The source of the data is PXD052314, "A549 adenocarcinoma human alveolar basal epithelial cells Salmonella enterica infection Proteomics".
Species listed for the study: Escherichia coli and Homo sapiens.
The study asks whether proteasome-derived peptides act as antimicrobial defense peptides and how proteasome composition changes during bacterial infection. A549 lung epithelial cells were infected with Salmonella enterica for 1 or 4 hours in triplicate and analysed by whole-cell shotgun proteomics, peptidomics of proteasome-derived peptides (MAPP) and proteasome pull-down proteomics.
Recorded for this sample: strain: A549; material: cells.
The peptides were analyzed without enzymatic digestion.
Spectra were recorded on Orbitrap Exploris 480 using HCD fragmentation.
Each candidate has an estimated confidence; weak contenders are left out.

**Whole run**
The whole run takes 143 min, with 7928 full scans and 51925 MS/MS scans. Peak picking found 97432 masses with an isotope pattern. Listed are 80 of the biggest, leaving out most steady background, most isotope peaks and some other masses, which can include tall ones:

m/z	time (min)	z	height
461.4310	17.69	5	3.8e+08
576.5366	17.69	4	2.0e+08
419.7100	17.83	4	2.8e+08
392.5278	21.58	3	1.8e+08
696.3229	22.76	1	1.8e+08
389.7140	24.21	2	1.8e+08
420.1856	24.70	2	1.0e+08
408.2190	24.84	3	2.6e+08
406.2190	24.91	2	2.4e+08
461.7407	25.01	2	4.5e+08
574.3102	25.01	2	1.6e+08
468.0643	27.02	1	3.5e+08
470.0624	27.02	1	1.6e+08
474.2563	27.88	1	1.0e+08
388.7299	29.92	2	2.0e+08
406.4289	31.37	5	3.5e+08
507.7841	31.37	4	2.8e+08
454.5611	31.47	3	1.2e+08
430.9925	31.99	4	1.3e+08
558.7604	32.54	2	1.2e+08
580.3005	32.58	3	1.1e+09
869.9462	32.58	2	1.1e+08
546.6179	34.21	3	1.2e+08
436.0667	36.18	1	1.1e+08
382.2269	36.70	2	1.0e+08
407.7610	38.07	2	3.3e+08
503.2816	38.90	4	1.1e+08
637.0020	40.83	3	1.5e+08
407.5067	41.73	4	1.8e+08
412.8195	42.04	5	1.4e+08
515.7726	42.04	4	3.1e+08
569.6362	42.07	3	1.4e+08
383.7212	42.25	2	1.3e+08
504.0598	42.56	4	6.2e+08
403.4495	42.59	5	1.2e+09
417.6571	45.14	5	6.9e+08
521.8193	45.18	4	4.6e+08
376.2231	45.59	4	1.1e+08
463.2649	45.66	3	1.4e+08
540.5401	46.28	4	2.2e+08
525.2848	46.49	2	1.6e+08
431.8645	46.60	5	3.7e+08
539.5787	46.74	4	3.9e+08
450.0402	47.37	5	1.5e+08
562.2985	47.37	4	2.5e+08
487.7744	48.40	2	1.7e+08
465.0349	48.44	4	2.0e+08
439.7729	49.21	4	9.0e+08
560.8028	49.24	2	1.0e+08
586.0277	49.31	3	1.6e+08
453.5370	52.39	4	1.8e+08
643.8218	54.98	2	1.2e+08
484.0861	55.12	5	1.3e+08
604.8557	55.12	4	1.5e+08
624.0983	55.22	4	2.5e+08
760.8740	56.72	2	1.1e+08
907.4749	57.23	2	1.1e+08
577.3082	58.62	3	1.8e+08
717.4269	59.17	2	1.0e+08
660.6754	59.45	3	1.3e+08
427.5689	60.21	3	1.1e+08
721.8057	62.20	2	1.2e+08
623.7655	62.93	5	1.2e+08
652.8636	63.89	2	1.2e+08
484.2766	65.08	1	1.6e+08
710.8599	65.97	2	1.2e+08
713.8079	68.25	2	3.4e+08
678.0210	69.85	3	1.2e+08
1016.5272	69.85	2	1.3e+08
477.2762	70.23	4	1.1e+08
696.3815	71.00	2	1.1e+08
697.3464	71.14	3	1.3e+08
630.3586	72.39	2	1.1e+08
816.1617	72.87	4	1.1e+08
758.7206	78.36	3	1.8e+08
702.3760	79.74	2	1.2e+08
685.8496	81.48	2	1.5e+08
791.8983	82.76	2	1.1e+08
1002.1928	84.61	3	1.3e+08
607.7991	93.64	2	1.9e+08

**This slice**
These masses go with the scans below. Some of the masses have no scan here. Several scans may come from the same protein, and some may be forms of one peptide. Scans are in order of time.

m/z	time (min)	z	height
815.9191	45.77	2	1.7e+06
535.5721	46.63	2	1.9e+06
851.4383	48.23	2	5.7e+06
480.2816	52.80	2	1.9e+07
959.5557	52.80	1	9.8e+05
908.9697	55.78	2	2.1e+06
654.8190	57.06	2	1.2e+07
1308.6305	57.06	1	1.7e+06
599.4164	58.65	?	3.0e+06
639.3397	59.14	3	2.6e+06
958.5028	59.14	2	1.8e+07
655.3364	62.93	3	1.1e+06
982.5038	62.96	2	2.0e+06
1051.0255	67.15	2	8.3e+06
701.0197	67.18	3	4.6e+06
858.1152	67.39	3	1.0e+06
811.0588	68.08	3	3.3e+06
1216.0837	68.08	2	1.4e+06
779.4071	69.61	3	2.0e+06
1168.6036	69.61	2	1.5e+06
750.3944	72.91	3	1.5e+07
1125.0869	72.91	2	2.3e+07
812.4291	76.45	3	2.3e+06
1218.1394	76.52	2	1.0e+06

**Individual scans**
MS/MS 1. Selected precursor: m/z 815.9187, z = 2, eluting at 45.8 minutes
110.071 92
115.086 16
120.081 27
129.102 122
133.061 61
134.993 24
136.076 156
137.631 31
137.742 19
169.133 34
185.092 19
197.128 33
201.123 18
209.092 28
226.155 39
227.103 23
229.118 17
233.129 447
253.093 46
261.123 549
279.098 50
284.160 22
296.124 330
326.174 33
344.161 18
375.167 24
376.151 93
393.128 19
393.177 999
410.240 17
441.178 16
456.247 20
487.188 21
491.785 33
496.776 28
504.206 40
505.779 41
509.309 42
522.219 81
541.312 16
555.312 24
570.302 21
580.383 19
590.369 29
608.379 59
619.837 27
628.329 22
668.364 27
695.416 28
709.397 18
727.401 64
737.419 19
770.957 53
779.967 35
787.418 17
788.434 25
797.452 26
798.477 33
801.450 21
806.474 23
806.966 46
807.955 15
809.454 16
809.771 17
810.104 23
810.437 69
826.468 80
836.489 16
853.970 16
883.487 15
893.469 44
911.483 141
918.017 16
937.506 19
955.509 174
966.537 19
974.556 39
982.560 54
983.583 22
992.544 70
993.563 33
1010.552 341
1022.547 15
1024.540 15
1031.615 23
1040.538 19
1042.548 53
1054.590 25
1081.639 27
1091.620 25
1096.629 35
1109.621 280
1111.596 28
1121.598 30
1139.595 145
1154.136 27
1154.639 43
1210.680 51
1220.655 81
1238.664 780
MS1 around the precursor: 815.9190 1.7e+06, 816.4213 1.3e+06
Suggested sequence: VPSPKVSDTVVEPYN
Est. probability: 0.99
Other contenders: n/a
Fragment assignments: 393.177: y3, 1238.664: b12, 261.123: PY internal, 233.129: PY-CO internal, 1010.552: b10, 296.124: y2, 1109.621: b11, 136.076: imm(Y), 911.483: b9, 376.151: y3-NH3, 522.219: y4, 1220.655: b12-H2O, 992.544: b10-H2O, 810.437: b8, 133.061: y1, 608.379: b6, 982.560: a10, 279.098: y2-NH3, 893.469: b9-H2O, 509.309: b5, 505.779: b10++, 504.206: y4-H2O, 226.155: PK internal, 169.133: a2, 197.128: b2, 326.174: VEP internal, 590.369: b6-H2O, 496.776: b10-H2O++, 209.092: EP-H2O internal, 668.364: b13++, 619.837: b12++, 1091.620: b11-H2O, 555.312: b11++, 375.167: y3-H2O, 227.103: EP internal, 284.160: b3, 628.329: PKVSDT internal, 456.247: b9++, 185.092: PS internal, 580.383: a6, 201.123: TV internal, 410.240: PSPK internal, 229.118: VE internal, 883.487: a9

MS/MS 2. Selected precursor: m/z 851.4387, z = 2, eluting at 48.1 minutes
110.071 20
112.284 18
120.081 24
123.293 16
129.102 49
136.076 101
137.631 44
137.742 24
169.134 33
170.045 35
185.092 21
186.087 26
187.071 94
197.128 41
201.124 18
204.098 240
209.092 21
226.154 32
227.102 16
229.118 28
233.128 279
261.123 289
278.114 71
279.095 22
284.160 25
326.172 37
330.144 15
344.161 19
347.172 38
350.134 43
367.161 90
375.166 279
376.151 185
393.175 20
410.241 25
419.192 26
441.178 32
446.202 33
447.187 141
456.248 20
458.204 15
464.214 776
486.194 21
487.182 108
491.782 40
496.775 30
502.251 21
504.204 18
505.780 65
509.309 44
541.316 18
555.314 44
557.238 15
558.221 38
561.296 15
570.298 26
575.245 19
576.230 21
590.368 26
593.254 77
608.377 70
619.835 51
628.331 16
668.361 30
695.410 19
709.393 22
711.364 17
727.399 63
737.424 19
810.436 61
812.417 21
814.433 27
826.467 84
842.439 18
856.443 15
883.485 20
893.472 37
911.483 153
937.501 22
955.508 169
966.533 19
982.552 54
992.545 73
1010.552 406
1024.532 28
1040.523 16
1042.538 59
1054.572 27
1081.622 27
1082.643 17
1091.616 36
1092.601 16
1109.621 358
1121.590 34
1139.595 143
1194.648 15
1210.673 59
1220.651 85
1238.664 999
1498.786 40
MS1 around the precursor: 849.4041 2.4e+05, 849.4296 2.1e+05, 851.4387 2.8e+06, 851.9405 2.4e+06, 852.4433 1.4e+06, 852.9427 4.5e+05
Against scan 1, the neutral mass is about 71.04 Da heavier. The peaks in common include that scan's b9++, b10, b10++, b11, b11++, b12, b12++ and b13++. Shifted by that mass: scan 1's y1 to 204.098 (y2 here), y2 to 367.161 (y3 here), y3 to 464.214 (y4 here), y4 to 593.254 (y5 here).
Suggested sequence: VPSPKVSDTVVEPYNA
Est. probability: 0.99
Other contenders: n/a
Fragment assignments: 1238.664: b12, 464.214: y4, 1010.552: b10, 1109.621: b11, 261.123: PY internal, 375.166: PYN internal, 233.128: PY-CO internal, 204.098: y2, 911.483: b9, 447.187: y4-NH3, 136.076: imm(Y), 187.071: y2-NH3, 367.161: y3, 1220.651: b12-H2O, 593.254: y5, 992.545: b10-H2O, 278.114: YN internal, 608.377: b6, 505.780: b10++, 810.436: b8, 1210.673: a12, 982.552: a10, 619.835: b12++, 555.314: b11++, 509.309: b5, 350.134: y3-NH3, 197.128: b2, 1498.786: b14, 893.472: b9-H2O, 326.172: VEP internal, 1091.616: b11-H2O, 446.202: y4-H2O, 169.134: a2, 226.154: PK internal, 668.361: b13++, 496.775: b10-H2O++, 229.118: VE internal, 1081.622: a11, 590.368: b6-H2O, 186.087: y2-H2O, 410.241: PSPK internal, 284.160: b3, 576.230: y5-NH3, 185.092: PS internal, 209.092: EP-H2O internal, 883.485: a9, 456.248: b9++, 575.245: y5-H2O, 695.410: b7, 201.124: TV internal, 842.439: parent-H2O++, 628.331: PKVSDT internal, 227.102: EP internal, 1092.601: b11-NH3

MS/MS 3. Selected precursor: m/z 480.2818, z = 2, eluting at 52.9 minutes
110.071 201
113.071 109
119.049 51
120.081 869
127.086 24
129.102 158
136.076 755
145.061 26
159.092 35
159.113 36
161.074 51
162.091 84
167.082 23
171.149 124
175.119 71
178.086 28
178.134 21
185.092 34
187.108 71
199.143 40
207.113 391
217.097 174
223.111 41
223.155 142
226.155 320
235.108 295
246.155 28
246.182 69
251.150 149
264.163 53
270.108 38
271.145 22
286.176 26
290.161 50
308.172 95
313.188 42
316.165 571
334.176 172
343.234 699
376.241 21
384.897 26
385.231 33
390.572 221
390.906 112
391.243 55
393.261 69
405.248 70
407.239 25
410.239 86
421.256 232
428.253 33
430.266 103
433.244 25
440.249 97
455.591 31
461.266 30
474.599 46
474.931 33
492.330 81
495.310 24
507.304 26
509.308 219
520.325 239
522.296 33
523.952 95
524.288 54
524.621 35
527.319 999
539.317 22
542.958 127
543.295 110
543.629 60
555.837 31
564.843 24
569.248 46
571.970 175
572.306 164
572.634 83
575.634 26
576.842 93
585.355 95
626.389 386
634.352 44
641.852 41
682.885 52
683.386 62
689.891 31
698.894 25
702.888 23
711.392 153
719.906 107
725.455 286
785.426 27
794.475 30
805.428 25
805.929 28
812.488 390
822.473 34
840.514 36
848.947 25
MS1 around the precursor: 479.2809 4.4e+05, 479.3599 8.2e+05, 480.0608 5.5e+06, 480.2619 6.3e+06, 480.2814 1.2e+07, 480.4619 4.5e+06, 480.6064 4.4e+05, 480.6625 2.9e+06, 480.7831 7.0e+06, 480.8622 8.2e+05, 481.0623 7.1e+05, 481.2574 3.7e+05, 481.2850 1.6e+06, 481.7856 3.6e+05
Suggested sequence: FSVVPSPKV
Est. probability: 0.99
Other contenders: n/a
Fragment assignments: 527.319: y5, 120.081: imm(F), 343.234: y3, 316.165: b3-H2O, 207.113: a2, 812.488: y8, 626.389: y6, 226.155: PK internal, 235.108: b2, 725.455: y7, 509.308: y5-H2O, 217.097: b2-H2O, 334.176: b3, 171.149: VV-CO internal, 430.266: y4, 410.239: PSPK internal, 187.108: SV internal, 405.248: a4, 246.182: y2, 264.163: y5++, 313.188: SPK internal, 199.143: VV internal, 159.113: SV-CO internal, 185.092: PS internal, 794.475: y8-H2O, 286.176: SVV internal, 433.244: b4, 167.082: PS-H2O internal

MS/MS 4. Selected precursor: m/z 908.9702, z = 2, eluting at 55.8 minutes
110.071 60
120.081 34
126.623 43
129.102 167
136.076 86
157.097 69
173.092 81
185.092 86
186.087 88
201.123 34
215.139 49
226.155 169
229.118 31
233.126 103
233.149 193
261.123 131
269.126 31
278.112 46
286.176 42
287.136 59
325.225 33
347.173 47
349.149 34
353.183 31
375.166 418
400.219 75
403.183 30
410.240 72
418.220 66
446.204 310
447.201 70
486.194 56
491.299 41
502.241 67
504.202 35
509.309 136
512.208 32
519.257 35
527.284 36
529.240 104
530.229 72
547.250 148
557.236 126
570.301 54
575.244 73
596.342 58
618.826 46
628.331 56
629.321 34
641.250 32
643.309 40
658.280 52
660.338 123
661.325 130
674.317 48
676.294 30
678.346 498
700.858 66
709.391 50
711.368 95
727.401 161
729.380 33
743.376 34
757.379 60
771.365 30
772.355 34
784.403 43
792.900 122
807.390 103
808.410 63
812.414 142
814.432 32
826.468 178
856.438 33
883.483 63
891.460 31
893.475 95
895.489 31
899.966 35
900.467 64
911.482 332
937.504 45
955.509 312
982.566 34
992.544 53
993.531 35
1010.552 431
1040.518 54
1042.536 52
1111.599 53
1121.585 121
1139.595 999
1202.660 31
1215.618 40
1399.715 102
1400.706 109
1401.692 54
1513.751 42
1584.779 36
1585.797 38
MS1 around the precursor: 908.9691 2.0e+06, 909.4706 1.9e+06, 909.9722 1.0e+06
Suggested sequence: PSPKVSDTVVEPYNATL
Est. probability: 0.99
Other contenders: n/a
Fragment assignments: 1139.595: b11, 678.346: y6, 1010.552: b10, 375.166: PYN internal, 911.482: b9, 446.204: PYNA internal, 233.149: y2, 226.155: PK internal, 547.250: PYNAT internal, 812.414: b8, 509.309: b5, 261.123: PY internal, 661.325: y6-NH3, 660.338: y6-H2O, 792.900: b15++, 1121.585: b11-H2O, 1400.706: b13 M+1, 233.126: PY-CO internal, 807.390: y7, 1399.715: b13, 893.475: b9-H2O, 711.368: b7, 186.087: NA internal, 136.076: imm(Y), 185.092: b2, 173.092: AT internal, 400.219: y4-H2O, 410.240: b4, 157.097: a2, 900.467: parent-H2O++ M+1, 808.410: y15-NH3++, 883.483: a9, 757.379: b14++, 287.136: NAT internal, 596.342: b6, 628.331: PKVSDT internal, 570.301: b11++, 992.544: b10-H2O, 1111.599: a11, 215.139: y2-H2O, 278.112: YN internal, 618.826: b12++, 286.176: y3-H2O, 1513.751: b14, 491.299: b5-H2O, 1584.779: b15, 527.284: PKVSD internal, 993.531: b10-NH3, 899.966: parent-H2O++, 349.149: YNA internal, 201.123: TV internal, 325.225: PKV internal, 229.118: VE internal, 269.126: NAT-H2O internal, 403.183: VSDT internal

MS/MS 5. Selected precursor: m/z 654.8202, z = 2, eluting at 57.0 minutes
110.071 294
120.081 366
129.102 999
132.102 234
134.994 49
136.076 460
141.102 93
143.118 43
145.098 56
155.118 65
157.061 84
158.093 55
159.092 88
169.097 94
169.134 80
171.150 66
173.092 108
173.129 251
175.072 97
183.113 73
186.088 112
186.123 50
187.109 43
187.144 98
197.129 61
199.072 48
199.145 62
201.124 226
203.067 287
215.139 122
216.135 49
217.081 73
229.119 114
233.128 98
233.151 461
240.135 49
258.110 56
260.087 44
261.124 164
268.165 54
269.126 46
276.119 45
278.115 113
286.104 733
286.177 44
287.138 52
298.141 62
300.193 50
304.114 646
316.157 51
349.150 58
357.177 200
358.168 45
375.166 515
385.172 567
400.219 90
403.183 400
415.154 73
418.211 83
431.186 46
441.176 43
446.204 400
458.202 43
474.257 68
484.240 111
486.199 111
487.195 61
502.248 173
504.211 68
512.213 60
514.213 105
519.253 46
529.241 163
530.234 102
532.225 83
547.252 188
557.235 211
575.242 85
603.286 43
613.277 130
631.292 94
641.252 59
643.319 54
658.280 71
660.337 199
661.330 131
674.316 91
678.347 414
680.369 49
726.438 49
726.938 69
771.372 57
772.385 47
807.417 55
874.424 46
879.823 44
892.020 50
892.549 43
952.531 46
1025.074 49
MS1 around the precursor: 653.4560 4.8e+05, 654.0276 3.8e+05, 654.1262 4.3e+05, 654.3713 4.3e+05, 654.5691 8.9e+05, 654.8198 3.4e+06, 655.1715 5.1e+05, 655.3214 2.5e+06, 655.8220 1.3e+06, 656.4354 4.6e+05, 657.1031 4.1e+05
Compared with scan 4, this peptide measures about 508.30 Da lighter. Recurring here: that scan's y2 and y6. Shifted by that mass: scan 4's b7 to 203.067 (b2 here), b8 to 304.114 (b3 here), b9 to 403.183 (b4 here), b10 to 502.248 (b5 here), b11 to 631.292 (b6 here).
Suggested sequence: SDTVVEPYNATL
Est. probability: 0.99
Other contenders: n/a
Fragment assignments: 286.104: b3-H2O, 304.114: b3, 385.172: b4-H2O, 375.166: PYN internal, 233.151: y2, 136.076: imm(Y), 678.347: y6, 446.204: PYNA internal, 403.183: b4, 203.067: b2, 132.102: y1, 660.337: y6-H2O, 547.252: PYNAT internal, 502.248: b5, 215.139: y2-H2O, 484.240: b5-H2O, 175.072: a2, 631.292: b6, 400.219: y4-H2O, 504.211: EPYN internal, 474.257: a5, 349.150: YNA internal, 287.138: NAT internal, 300.193: TVV internal, 269.126: NAT-H2O internal, 276.119: a3, 286.177: y3-H2O

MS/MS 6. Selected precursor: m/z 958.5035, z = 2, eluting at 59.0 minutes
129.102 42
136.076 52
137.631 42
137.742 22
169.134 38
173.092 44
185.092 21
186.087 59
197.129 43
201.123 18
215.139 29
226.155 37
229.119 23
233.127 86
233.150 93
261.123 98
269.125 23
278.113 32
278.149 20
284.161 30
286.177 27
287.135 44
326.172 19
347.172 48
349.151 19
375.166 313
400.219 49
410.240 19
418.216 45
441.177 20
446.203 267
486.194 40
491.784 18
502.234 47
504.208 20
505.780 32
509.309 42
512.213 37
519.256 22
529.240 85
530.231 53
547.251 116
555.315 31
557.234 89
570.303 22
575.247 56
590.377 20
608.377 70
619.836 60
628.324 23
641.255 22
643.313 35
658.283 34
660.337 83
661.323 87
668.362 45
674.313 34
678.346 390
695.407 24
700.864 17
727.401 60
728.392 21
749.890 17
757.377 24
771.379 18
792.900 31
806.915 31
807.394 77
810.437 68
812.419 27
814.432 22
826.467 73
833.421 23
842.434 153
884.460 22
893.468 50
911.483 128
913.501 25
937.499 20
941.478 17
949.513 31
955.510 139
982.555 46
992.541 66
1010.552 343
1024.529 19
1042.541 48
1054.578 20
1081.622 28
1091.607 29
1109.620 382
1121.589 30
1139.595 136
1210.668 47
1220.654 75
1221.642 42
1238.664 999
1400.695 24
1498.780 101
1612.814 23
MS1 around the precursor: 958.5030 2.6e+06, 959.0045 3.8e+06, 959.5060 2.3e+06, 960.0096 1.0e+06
Compared with scan 4, this peptide measures about 99.07 Da heavier. Shared peaks include scan 4's y2, y6 and y7. Moved by the same mass: that scan's b2 to 284.161 (b3 here), b4 to 509.309 (b5 here), b5 to 608.377 (b6 here), b6 to 695.407 (b7 here), b7 to 810.437 (b8 here).
Suggested sequence: VPSPKVSDTVVEPYNATL
Est. probability: 0.99
Other contenders: n/a
Fragment assignments: 1238.664: b12, 678.346: y6, 1109.620: b11, 1010.552: b10, 375.166: PYN internal, 446.203: PYNA internal, 842.434: b16++, 911.483: b9, 547.251: PYNAT internal, 1498.780: b14, 261.123: PY internal, 233.150: y2, 661.323: y6-NH3, 233.127: PY-CO internal, 660.337: y6-H2O, 807.394: y7, 1220.654: b12-H2O, 608.377: b6, 810.437: b8, 992.541: b10-H2O, 619.836: b12++, 186.087: NA internal, 136.076: imm(Y), 893.468: b9-H2O, 400.219: y4-H2O, 1210.668: a12, 982.555: a10, 668.362: b13++, 287.135: NAT internal, 173.092: AT internal, 197.129: b2, 509.309: b5, 1221.642: b12-NH3, 169.134: a2, 226.155: PK internal, 278.113: YN internal, 505.780: b10++, 555.315: b11++, 806.915: b15++, 284.161: b3, 215.139: y2-H2O, 1091.607: b11-H2O, 1081.622: a11, 286.177: y3-H2O, 695.407: b7, 229.119: VE internal, 1612.814: b15, 269.125: NAT-H2O internal, 833.421: b16-H2O++, 185.092: PS internal, 504.208: EPYN internal, 349.151: YNA internal, 326.172: VEP internal, 410.240: PSPK internal, 201.123: TV internal, 749.890: b14++

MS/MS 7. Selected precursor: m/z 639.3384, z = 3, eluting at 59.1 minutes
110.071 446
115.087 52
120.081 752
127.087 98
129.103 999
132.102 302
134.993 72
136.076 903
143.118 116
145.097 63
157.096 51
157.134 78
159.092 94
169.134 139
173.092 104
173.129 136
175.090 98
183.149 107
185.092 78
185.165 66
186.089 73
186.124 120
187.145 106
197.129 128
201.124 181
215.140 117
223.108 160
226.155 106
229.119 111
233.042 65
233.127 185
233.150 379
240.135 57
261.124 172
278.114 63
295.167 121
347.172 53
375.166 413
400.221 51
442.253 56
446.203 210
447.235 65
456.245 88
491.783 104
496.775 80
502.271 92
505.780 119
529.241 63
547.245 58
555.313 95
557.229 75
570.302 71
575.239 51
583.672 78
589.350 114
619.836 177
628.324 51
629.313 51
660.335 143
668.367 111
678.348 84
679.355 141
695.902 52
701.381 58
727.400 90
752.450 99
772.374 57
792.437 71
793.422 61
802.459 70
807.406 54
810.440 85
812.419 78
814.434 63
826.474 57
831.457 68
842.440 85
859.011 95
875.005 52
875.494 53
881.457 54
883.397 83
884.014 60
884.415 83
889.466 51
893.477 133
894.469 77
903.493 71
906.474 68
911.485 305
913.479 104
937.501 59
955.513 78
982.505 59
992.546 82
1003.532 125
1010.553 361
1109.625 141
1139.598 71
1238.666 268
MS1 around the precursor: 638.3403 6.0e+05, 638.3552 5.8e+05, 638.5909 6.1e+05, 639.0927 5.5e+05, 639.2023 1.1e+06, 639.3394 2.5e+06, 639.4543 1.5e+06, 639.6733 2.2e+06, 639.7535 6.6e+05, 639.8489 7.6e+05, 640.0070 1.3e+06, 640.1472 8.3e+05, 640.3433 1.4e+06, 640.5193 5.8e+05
Same neutral mass as scan 6, at another charge and at about the same time. Shared peaks include that scan's b11, b11++, b12, b12++, b13++, b16++, y2 and y6.
Suggested sequence: VPSPKVSDTVVEPYNATL
Est. probability: 0.99
Other contenders: n/a
Fragment assignments: 136.076: imm(Y), 375.166: PYN internal, 233.150: y2, 1010.553: b10, 911.485: b9, 132.102: y1, 1238.666: b12, 446.203: PYNA internal, 619.836: b12++, 660.335: y6-H2O, 1109.625: b11, 169.134: a2, 893.477: b9-H2O, 197.129: b2, 505.780: b10++, 215.140: y2-H2O, 668.367: b13++, 555.313: b11++, 456.245: b9++, 842.440: b16++, 810.440: b8, 678.348: y6, 992.546: b10-H2O, 496.775: b10-H2O++, 400.221: y4-H2O

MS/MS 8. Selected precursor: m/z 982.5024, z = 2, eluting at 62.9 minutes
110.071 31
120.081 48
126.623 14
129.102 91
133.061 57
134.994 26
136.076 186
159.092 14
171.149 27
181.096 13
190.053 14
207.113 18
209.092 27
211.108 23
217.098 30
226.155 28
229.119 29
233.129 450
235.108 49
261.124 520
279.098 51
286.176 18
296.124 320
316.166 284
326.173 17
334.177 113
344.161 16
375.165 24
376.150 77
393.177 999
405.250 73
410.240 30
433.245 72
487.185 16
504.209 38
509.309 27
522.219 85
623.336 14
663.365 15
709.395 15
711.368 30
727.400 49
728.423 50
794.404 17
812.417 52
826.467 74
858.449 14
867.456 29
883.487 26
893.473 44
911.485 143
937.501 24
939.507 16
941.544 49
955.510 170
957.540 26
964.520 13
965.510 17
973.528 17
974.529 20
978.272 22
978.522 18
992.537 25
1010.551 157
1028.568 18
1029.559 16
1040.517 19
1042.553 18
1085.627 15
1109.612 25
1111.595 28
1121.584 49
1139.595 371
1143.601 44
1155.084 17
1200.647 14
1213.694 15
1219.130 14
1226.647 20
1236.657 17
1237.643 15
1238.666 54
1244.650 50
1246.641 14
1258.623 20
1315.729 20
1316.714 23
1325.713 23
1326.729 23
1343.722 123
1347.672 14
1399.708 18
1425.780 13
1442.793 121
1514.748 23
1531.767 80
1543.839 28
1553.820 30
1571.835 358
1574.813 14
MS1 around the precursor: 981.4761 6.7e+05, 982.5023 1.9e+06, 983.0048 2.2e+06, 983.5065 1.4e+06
Compared with scan 1, this peptide measures about 333.17 Da heavier. Recurring here: that scan's y1, y2, y3 and y4. Moved by the same mass: scan 1's b6 to 941.544 (b9 here), b8 to 1143.601 (b11 here), b9 to 1244.650 (b12 here), b10 to 1343.722 (b13 here), b11 to 1442.793 (b14 here).
Suggested sequence: FSVVPSPKVSDTVVEPYN
Est. probability: 0.99
Other contenders: n/a
Fragment assignments: 393.177: y3, 261.124: PY internal, 233.129: PY-CO internal, 1571.835: b15, 296.124: y2, 316.166: b3-H2O, 136.076: imm(Y), 1343.722: b13, 1442.793: b14, 334.177: b3, 522.219: y4, 1531.767: y14, 376.150: y3-NH3, 405.250: a4, 433.245: b4, 133.061: y1, 279.098: y2-NH3, 1244.650: b12, 235.108: b2, 941.544: b9, 120.081: imm(F), 1143.601: b11, 504.209: y4-H2O, 410.240: PSPK internal, 217.098: b2-H2O, 1553.820: b15-H2O, 229.119: VE internal, 226.155: PK internal, 1543.839: a15, 509.309: PSPKV internal, 375.165: y3-H2O, 1325.713: b13-H2O, 211.108: VE-H2O internal, 1514.748: y14-NH3, 1226.647: b12-H2O, 1315.729: a13, 286.176: SVV internal, 1028.568: b10, 207.113: a2, 326.173: VEP internal, 663.365: b13-H2O++, 1347.672: y12

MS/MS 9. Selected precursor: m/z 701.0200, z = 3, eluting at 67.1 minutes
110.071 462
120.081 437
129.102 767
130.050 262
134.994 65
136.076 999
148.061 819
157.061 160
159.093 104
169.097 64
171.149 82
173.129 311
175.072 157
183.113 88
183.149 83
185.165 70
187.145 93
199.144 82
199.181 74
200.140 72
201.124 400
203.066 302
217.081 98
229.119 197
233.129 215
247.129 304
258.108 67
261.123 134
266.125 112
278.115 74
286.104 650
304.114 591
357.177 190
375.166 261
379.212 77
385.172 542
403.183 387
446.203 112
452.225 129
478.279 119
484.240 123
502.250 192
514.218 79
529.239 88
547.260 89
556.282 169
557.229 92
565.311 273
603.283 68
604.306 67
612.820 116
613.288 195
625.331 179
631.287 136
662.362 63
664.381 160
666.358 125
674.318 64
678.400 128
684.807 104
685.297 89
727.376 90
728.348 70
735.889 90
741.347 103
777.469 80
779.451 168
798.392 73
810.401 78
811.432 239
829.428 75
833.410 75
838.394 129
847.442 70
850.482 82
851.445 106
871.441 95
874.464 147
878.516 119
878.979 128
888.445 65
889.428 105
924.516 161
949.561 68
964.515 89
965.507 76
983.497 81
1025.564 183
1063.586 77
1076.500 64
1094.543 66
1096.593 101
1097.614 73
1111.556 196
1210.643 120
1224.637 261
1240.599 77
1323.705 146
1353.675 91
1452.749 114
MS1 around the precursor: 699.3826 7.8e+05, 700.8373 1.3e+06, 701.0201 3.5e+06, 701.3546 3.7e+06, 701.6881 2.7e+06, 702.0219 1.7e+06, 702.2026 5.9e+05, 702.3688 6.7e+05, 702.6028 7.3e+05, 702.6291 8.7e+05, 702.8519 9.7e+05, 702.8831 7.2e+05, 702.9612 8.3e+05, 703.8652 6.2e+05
Against scan 5, this peptide measures about 792.41 Da heavier. The peaks in common include scan 5's b2, b3, b4 and b5. Shifted by that mass: that scan's y1 to 924.516 (y8 here), y2 to 1025.564 (y9 here).
Suggested sequence: SDTVVEPYNATLSVHQLVE
Est. probability: 0.99
Other contenders: n/a
Fragment assignments: 136.076: imm(Y), 148.061: y1, 286.104: b3-H2O, 304.114: b3, 385.172: b4-H2O, 110.071: imm(H), 201.124: TV internal, 403.183: b4, 173.129: TV-CO internal, 247.129: y2, 203.066: b2, 130.050: y1-H2O, 375.166: PYN internal, 811.432: y7, 233.129: PY-CO internal, 229.119: y2-H2O, 613.288: b6-H2O, 502.250: b5, 1025.564: y9, 625.331: y5, 924.516: y8, 175.072: a2, 261.123: PY internal, 452.225: SVHQ internal, 484.240: b5-H2O, 1210.643: y11, 478.279: VHQL internal, 1452.749: y13-H2O, 446.203: PYNA internal, 266.125: HQ internal, 1096.593: y10, 217.081: DT internal, 727.376: y13-NH3++, 735.889: y13++, 183.113: TV-H2O internal, 171.149: VV-CO internal, 199.144: VV internal, 379.212: HQL internal, 278.115: YN internal, 798.392: b15-H2O++, 728.348: b7, 1076.500: b10

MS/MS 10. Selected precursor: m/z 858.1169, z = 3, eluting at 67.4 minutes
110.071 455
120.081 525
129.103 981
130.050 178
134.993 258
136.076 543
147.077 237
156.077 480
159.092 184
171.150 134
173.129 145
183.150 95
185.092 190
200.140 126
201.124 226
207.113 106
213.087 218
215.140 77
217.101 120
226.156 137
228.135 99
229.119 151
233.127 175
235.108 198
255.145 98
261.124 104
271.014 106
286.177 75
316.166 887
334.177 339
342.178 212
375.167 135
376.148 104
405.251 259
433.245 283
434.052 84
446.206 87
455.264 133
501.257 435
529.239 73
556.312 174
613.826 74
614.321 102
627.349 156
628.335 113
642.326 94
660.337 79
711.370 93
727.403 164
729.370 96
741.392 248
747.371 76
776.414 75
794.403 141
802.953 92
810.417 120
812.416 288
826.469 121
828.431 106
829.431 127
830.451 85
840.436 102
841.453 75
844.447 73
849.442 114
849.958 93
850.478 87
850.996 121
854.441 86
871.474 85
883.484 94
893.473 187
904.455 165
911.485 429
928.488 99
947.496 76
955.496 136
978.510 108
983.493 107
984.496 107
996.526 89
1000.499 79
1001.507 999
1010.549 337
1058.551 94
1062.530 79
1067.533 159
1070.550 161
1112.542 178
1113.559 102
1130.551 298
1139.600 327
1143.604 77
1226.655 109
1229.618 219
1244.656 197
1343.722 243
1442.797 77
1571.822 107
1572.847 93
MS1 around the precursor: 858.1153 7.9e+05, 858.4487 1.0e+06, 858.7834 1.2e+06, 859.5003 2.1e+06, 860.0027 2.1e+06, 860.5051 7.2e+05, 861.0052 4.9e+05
Compared with scan 8, this peptide measures about 608.34 Da heavier. Recurring here: scan 8's b2, b3, b4, b11, b12, b13, b14 and b15. Moved by the same mass: that scan's y1 to 741.392 (y7 here), y2 to 904.455 (y8 here), y3 to 1001.507 (y9 here), y4 to 1130.551 (y10 here).
Suggested sequence: FSVVPSPKVSDTVVEPYNATLSVH
Est. probability: 0.99
Other contenders: n/a
Fragment assignments: 1001.507: y9, 316.166: b3-H2O, 136.076: imm(Y), 120.081: imm(F), 156.077: y1, 110.071: imm(H), 501.257: y9++, 334.177: b3, 1130.551: y10, 433.245: b4, 405.251: a4, 741.392: y7, 1343.722: b13, 201.124: TV internal, 1229.618: y11, 342.178: y3, 235.108: b2, 1244.656: b12, 185.092: PS internal, 1112.542: y10-H2O, 233.127: PY-CO internal, 556.312: y5, 904.455: y8, 1070.550: y20++, 627.349: y6, 229.119: VE internal, 173.129: TV-CO internal, 226.156: PK internal, 375.167: PYN internal, 455.264: y4, 628.335: PKVSDT internal, 1226.655: b12-H2O, 978.510: y18++, 1571.822: b15, 983.493: y9-H2O, 984.496: y9-H2O M+1, 207.113: a2, 261.124: PY internal, 614.321: b12-NH3++, 228.135: y4++, 255.145: y2, 446.206: PYNA internal, 1000.499: b19-NH3++, 660.337: PYNATL internal, 1442.797: b14, 215.140: TL internal, 1143.604: b11, 286.177: SVV internal, 613.826: b12-H2O++

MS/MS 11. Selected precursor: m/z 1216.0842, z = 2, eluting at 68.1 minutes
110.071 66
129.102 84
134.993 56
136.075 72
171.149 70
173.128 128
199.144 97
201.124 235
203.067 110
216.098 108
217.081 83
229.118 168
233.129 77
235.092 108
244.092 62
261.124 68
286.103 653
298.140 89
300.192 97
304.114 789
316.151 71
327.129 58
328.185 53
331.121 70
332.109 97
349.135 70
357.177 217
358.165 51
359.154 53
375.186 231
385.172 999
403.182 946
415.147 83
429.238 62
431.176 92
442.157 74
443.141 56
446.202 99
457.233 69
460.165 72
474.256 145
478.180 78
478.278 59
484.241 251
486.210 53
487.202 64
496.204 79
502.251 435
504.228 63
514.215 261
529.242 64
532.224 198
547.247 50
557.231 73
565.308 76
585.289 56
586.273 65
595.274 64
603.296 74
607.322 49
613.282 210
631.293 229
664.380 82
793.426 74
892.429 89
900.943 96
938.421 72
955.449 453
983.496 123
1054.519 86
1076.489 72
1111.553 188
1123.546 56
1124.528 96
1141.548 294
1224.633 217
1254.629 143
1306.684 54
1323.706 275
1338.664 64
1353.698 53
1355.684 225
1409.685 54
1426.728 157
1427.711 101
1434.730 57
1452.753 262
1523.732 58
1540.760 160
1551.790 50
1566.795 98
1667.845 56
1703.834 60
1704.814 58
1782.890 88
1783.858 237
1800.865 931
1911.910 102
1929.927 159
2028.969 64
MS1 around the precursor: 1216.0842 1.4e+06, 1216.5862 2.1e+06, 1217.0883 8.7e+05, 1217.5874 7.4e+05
Against scan 9, this peptide measures about 330.12 Da heavier. Shared peaks include that scan's b2, b3, b4, b5 and b10. Moved by the same mass: scan 9's y1 to 478.180 (y4 here), y5 to 955.449 (y8 here), y7 to 1141.548 (y10 here), y8 to 1254.629 (y11 here), y9 to 1355.684 (y12 here).
Suggested sequence: SDTVVEPYNATLSVHQLVENTD
Est. probability: 0.99
Other contenders: n/a
Fragment assignments: 385.172: b4-H2O, 403.182: b4, 1800.865: y16, 304.114: b3, 286.103: b3-H2O, 955.449: y8, 502.251: b5, 1141.548: y10, 484.241: b5-H2O, 1783.858: y16-NH3, 201.124: TV internal, 375.186: a4, 631.293: b6, 1355.684: y12, 613.282: b6-H2O, 229.118: VE internal, 1540.760: y14, 1929.927: y17, 1426.728: y13, 474.256: a5, 1254.629: y11, 173.128: TV-CO internal, 203.067: b2, 235.092: y2, 216.098: NT internal, 1911.910: y17-H2O, 446.202: PYNA internal, 300.192: TVV internal, 332.109: y3-NH3, 199.144: VV internal, 1124.528: y10-NH3, 900.943: y16++, 892.429: y16-NH3++, 298.140: DTV-H2O internal, 1054.519: y9, 217.081: y2-H2O, 478.180: y4, 233.129: PY-CO internal, 603.296: a6, 1076.489: b10, 460.165: y4-H2O, 938.421: y8-NH3, 136.075: imm(Y), 316.151: DTV internal, 349.135: y3, 331.121: y3-H2O, 171.149: VV-CO internal, 261.124: PY internal, 110.071: imm(H), 2028.969: y18, 1338.664: y12-NH3, 244.092: EN internal, 1703.834: y15, 478.278: VHQL internal, 1523.732: y14-NH3, 1123.546: y10-H2O, 1409.685: y13-NH3, 328.185: VVE internal, 547.247: PYNAT internal

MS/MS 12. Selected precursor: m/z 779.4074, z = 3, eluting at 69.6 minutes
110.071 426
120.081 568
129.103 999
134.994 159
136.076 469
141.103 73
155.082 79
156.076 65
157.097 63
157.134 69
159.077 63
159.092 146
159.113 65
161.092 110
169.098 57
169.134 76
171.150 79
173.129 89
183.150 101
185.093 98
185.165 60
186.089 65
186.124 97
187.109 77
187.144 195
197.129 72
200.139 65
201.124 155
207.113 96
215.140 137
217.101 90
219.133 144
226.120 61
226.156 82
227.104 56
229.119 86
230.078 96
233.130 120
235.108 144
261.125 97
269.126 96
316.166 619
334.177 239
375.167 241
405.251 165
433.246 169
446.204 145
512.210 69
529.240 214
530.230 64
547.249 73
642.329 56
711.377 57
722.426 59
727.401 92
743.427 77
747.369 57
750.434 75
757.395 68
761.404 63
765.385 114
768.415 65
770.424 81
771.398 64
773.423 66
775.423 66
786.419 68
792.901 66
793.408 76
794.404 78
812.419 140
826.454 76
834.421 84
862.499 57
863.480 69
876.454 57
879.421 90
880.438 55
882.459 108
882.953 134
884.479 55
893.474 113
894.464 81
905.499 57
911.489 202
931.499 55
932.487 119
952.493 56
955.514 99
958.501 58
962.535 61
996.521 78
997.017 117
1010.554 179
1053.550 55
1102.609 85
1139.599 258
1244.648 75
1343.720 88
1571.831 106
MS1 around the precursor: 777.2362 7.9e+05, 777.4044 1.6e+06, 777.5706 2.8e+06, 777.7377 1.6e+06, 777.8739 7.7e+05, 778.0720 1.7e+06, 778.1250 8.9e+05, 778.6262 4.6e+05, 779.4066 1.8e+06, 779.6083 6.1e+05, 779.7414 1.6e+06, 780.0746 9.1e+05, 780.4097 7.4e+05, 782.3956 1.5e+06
Against scan 10, the neutral mass is about 236.13 Da lighter. The peaks in common include scan 10's b2, b3, b4, b12, b13 and b15. Moved by the same mass, divided by the ion's charge: that scan's y4 to 219.133 (y2 here), y9 to 765.385 (y7 here), y20++ to 952.493 (y18++ here).
Suggested sequence: FSVVPSPKVSDTVVEPYNATLS
Est. probability: 0.90
Other contenders: n/a
Fragment assignments: 316.166: b3-H2O, 120.081: imm(F), 136.076: imm(Y), 375.167: PYN internal, 334.177: b3, 433.246: b4, 405.251: a4, 201.124: y2-H2O, 446.204: PYNA internal, 235.108: b2, 219.133: y2, 765.385: y7, 1571.831: b15, 207.113: a2, 217.101: b2-H2O, 1343.720: b13, 1244.648: b12, 547.249: PYNAT internal, 786.419: b15++, 747.369: y7-H2O, 952.493: y18++

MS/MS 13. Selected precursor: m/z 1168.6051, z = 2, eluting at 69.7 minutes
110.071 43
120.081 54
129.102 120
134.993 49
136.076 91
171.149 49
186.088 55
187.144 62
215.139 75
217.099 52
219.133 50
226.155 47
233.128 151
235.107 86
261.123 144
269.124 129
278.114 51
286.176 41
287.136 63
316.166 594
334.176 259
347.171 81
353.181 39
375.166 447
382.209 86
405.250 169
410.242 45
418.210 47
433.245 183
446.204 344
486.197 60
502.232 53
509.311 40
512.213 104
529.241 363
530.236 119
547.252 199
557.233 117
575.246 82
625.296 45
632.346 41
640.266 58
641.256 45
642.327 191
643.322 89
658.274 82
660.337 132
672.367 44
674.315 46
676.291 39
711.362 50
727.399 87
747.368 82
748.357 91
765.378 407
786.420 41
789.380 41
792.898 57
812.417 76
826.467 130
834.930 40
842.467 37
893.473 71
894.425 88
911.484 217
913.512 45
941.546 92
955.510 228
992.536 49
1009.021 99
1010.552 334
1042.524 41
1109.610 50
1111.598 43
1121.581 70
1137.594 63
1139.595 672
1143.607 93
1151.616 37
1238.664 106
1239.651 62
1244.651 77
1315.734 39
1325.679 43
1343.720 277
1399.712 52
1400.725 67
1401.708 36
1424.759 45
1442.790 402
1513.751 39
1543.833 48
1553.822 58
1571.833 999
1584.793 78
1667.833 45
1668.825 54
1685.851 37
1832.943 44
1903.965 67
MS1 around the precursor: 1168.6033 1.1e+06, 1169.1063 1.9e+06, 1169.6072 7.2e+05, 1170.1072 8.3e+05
Same neutral mass as scan 12, in a different charge state and at about the same time. The peaks in common include scan 12's b3, b4, b12, b13, b15, b15++, y2 and y7.
Suggested sequence: FSVVPSPKVSDTVVEPYNATLS
Est. probability: 0.99
Other contenders: n/a
Fragment assignments: 1571.833: b15, 316.166: b3-H2O, 375.166: PYN internal, 765.378: y7, 1442.790: b14, 446.204: PYNA internal, 1343.720: b13, 334.176: b3, 547.252: PYNAT internal, 433.245: b4, 405.250: a4, 233.128: PY-CO internal, 261.123: PY internal, 660.337: PYNATL internal, 269.124: NAT-H2O internal, 1009.021: b19++, 1143.607: b11, 941.546: b9, 136.076: imm(Y), 748.357: y7-NH3, 894.425: y8, 235.107: b2, 747.368: y7-H2O, 1244.651: b12, 215.139: TL internal, 1903.965: y18, 287.136: NAT internal, 187.144: TL-CO internal, 1553.822: b15-H2O, 186.088: NA internal, 120.081: imm(F), 217.099: b2-H2O, 278.114: YN internal, 219.133: y2, 1543.833: a15, 226.155: PK internal, 410.242: PSPK internal, 672.367: b13++, 286.176: SVV internal, 786.420: b15++, 509.311: PSPKV internal, 1315.734: a13

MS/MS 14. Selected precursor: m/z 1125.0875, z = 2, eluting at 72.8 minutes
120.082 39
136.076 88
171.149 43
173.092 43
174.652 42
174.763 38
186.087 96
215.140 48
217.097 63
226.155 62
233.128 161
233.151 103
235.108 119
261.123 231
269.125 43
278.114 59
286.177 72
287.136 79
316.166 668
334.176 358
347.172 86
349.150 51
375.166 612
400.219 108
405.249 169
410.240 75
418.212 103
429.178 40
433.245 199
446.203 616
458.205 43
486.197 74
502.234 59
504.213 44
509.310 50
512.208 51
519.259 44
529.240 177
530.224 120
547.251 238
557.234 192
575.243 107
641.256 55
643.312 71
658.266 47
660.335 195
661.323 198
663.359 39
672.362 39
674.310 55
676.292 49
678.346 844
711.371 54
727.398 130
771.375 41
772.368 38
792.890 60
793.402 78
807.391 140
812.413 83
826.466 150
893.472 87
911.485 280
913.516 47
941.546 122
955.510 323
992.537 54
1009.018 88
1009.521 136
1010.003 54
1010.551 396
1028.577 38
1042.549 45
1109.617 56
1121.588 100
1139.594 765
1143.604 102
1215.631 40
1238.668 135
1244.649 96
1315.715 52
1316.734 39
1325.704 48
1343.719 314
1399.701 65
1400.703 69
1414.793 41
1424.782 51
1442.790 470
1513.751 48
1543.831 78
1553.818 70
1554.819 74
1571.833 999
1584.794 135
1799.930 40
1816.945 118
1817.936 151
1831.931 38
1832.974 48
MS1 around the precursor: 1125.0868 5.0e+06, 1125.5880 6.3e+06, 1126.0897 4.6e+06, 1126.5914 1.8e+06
Relative to scan 13, this peptide measures about 87.04 Da lighter. Recurring here: that scan's b9, b11, b12, b13, b13++, b14, b15 and b19++. Moved by the same mass: that scan's y7 to 678.346 (y6 here), y8 to 807.391 (y7 here), y18 to 1816.945 (y17 here).
Suggested sequence: FSVVPSPKVSDTVVEPYNATL
Est. probability: 0.99
Other contenders: n/a
Fragment assignments: 1571.833: b15, 678.346: y6, 316.166: b3-H2O, 446.203: PYNA internal, 375.166: PYN internal, 1442.790: b14, 334.176: b3, 1343.719: b13, 547.251: PYNAT internal, 261.123: PY internal, 433.245: b4, 661.323: y6-NH3, 660.335: y6-H2O, 405.249: a4, 233.128: PY-CO internal, 1817.936: y17 M+1, 807.391: y7, 1009.521: b19++ M+1, 941.546: b9, 235.108: b2, 1816.945: y17, 400.219: y4-H2O, 233.151: y2, 1143.604: b11, 1244.649: b12, 186.087: NA internal, 1009.018: b19++, 136.076: imm(Y), 287.136: NAT internal, 1543.831: a15, 410.240: PSPK internal, 1554.819: b15-NH3, 286.177: y3-H2O, 1553.818: b15-H2O, 217.097: b2-H2O, 226.155: PK internal, 278.114: YN internal, 349.150: YNA internal, 1424.782: b14-H2O, 509.310: PSPKV internal, 1325.704: b13-H2O, 215.140: y2-H2O, 1042.549: y20-H2O++, 173.092: AT internal, 269.125: NAT-H2O internal, 1414.793: a14, 663.359: b13-H2O++, 672.362: b13++, 120.082: imm(F), 1028.577: b10

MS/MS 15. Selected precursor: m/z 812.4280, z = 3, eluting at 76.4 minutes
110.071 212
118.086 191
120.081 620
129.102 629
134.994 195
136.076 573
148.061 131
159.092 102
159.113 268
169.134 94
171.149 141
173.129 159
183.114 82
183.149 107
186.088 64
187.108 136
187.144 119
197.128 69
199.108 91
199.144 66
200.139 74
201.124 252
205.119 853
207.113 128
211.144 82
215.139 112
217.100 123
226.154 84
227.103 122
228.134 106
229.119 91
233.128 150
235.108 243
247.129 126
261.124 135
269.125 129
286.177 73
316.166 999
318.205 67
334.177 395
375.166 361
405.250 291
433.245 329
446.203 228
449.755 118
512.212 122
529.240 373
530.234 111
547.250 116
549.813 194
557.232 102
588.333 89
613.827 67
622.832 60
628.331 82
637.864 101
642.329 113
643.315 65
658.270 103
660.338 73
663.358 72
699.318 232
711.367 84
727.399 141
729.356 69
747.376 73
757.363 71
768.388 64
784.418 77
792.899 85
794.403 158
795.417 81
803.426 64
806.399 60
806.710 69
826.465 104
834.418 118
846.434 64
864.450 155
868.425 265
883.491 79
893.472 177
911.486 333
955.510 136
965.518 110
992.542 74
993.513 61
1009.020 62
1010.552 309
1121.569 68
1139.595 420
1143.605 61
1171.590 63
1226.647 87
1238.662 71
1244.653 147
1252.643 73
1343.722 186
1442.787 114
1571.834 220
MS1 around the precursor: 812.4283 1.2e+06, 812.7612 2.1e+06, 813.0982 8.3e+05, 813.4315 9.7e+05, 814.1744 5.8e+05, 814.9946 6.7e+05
Compared with scan 12, this peptide measures about 99.06 Da heavier. Recurring here: scan 12's b2, b3, b4, b12, b13 and b15. Shifted by that mass: that scan's y7 to 864.450 (y8 here).
Suggested sequence: FSVVPSPKVSDTVVEPYNATLSV
Est. probability: 0.99
Other contenders: n/a
Fragment assignments: 316.166: b3-H2O, 205.119: y2, 120.081: imm(F), 136.076: imm(Y), 334.177: b3, 375.166: PYN internal, 433.245: b4, 405.250: a4, 235.108: b2, 446.203: PYNA internal, 1571.834: b15, 118.086: y1, 1343.722: b13, 864.450: y8, 1244.653: b12, 187.108: y2-H2O, 207.113: a2, 217.100: b2-H2O, 547.250: PYNAT internal, 1442.787: b14, 1226.647: b12-H2O, 628.331: PKVSDT internal, 286.177: SVV internal, 660.338: PYNATL internal, 663.358: b13-H2O++, 613.827: b12-H2O++, 318.205: y3, 846.434: y8-H2O, 1009.020: b19++, 993.513: y19-NH3++, 1143.605: b11, 622.832: b12++

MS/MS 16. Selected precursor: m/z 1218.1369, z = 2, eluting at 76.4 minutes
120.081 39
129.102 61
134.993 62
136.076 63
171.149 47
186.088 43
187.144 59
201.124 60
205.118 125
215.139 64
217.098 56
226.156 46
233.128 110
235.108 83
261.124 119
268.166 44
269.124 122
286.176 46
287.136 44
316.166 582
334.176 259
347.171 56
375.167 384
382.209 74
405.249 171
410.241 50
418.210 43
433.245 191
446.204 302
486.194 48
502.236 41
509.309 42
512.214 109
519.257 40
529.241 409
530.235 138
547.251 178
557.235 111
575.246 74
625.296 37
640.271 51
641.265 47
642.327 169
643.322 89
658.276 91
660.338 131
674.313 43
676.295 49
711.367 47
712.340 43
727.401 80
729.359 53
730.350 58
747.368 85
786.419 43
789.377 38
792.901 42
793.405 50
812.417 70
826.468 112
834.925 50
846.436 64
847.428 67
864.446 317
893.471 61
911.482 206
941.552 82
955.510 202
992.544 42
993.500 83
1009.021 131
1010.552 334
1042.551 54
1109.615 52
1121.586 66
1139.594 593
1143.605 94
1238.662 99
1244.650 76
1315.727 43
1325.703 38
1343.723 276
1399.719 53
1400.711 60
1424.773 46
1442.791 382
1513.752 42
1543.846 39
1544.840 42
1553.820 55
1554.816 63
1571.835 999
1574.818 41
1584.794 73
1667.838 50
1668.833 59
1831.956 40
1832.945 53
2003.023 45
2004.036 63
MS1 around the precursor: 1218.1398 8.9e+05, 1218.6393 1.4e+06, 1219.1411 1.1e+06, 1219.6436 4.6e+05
The same neutral mass as scan 15, at another charge and at about the same time. Recurring here: that scan's b11, b12, b13, b14, b15, b19++, y2 and y8.
Suggested sequence: FSVVPSPKVSDTVVEPYNATLSV
Est. probability: 0.99
Other contenders: n/a
Fragment assignments: 1571.835: b15, 316.166: b3-H2O, 375.167: PYN internal, 1442.791: b14, 864.446: y8, 446.204: PYNA internal, 1343.723: b13, 334.176: b3, 433.245: b4, 547.251: PYNAT internal, 405.249: a4, 660.338: PYNATL internal, 1009.021: b19++, 205.118: y2, 269.124: NAT-H2O internal, 261.124: PY internal, 233.128: PY-CO internal, 1143.605: b11, 235.108: b2, 941.552: b9, 1244.650: b12, 847.428: y8-NH3, 846.436: y8-H2O, 215.139: TL internal, 1554.816: b15-NH3, 136.076: imm(Y), 2004.036: y19 M+1, 201.124: TV internal, 187.144: TL-CO internal, 217.098: b2-H2O, 1553.820: b15-H2O, 1042.551: y20-H2O++, 1832.945: b17 M+1, 410.241: PSPK internal, 286.176: SVV internal, 226.156: PK internal, 1424.773: b14-H2O, 2003.023: y19, 268.166: SVV-H2O internal, 287.136: NAT internal, 786.419: b15++, 1315.727: a13, 186.088: NA internal, 509.309: PSPKV internal, 1544.840: a15 M+1, 1831.956: b17, 1543.846: a15, 120.081: imm(F), 1325.703: b13-H2O

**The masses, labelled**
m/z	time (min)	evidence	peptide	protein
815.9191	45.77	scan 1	VPSPKVSDTVVEPYN	TUBB (or a close relative)
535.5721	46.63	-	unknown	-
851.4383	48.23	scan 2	VPSPKVSDTVVEPYNA	TUBB (or a close relative)
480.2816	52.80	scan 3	FSVVPSPKV	TUBB (or a close relative)
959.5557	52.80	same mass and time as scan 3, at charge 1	FSVVPSPKV	TUBB (or a close relative)
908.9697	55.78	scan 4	PSPKVSDTVVEPYNATL	TUBB (or a close relative)
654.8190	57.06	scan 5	SDTVVEPYNATL	TUBB (or a close relative)
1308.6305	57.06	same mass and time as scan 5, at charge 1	SDTVVEPYNATL	TUBB (or a close relative)
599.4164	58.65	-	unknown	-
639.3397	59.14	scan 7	VPSPKVSDTVVEPYNATL	TUBB (or a close relative)
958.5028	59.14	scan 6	VPSPKVSDTVVEPYNATL	TUBB (or a close relative)
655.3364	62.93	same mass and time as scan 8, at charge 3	FSVVPSPKVSDTVVEPYN	TUBB (or a close relative)
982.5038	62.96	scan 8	FSVVPSPKVSDTVVEPYN	TUBB (or a close relative)
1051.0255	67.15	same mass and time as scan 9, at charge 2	SDTVVEPYNATLSVHQLVE	TUBB (or a close relative)
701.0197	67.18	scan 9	SDTVVEPYNATLSVHQLVE	TUBB (or a close relative)
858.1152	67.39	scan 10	FSVVPSPKVSDTVVEPYNATLSVH	TUBB (or a close relative)
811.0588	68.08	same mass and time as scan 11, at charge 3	SDTVVEPYNATLSVHQLVENTD	TUBB (or a close relative)
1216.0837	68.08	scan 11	SDTVVEPYNATLSVHQLVENTD	TUBB (or a close relative)
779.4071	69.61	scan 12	FSVVPSPKVSDTVVEPYNATLS	TUBB (or a close relative)
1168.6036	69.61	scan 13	FSVVPSPKVSDTVVEPYNATLS	TUBB (or a close relative)
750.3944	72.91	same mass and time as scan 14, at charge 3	FSVVPSPKVSDTVVEPYNATL	TUBB (or a close relative)
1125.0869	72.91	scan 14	FSVVPSPKVSDTVVEPYNATL	TUBB (or a close relative)
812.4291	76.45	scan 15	FSVVPSPKVSDTVVEPYNATLSV	TUBB (or a close relative)
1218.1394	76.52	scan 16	FSVVPSPKVSDTVVEPYNATLSV	TUBB (or a close relative)

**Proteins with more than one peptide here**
- Scans 1, 2, 3, 4, 5, 6, 7, 8, 9, 10, 11, 12, 13, 14, 15 and 16: 13 peptides of Tubulin beta chain (TUBB, P07437). These scans cover residues 167-197 of its 444 residues. Each could also come from a close relative.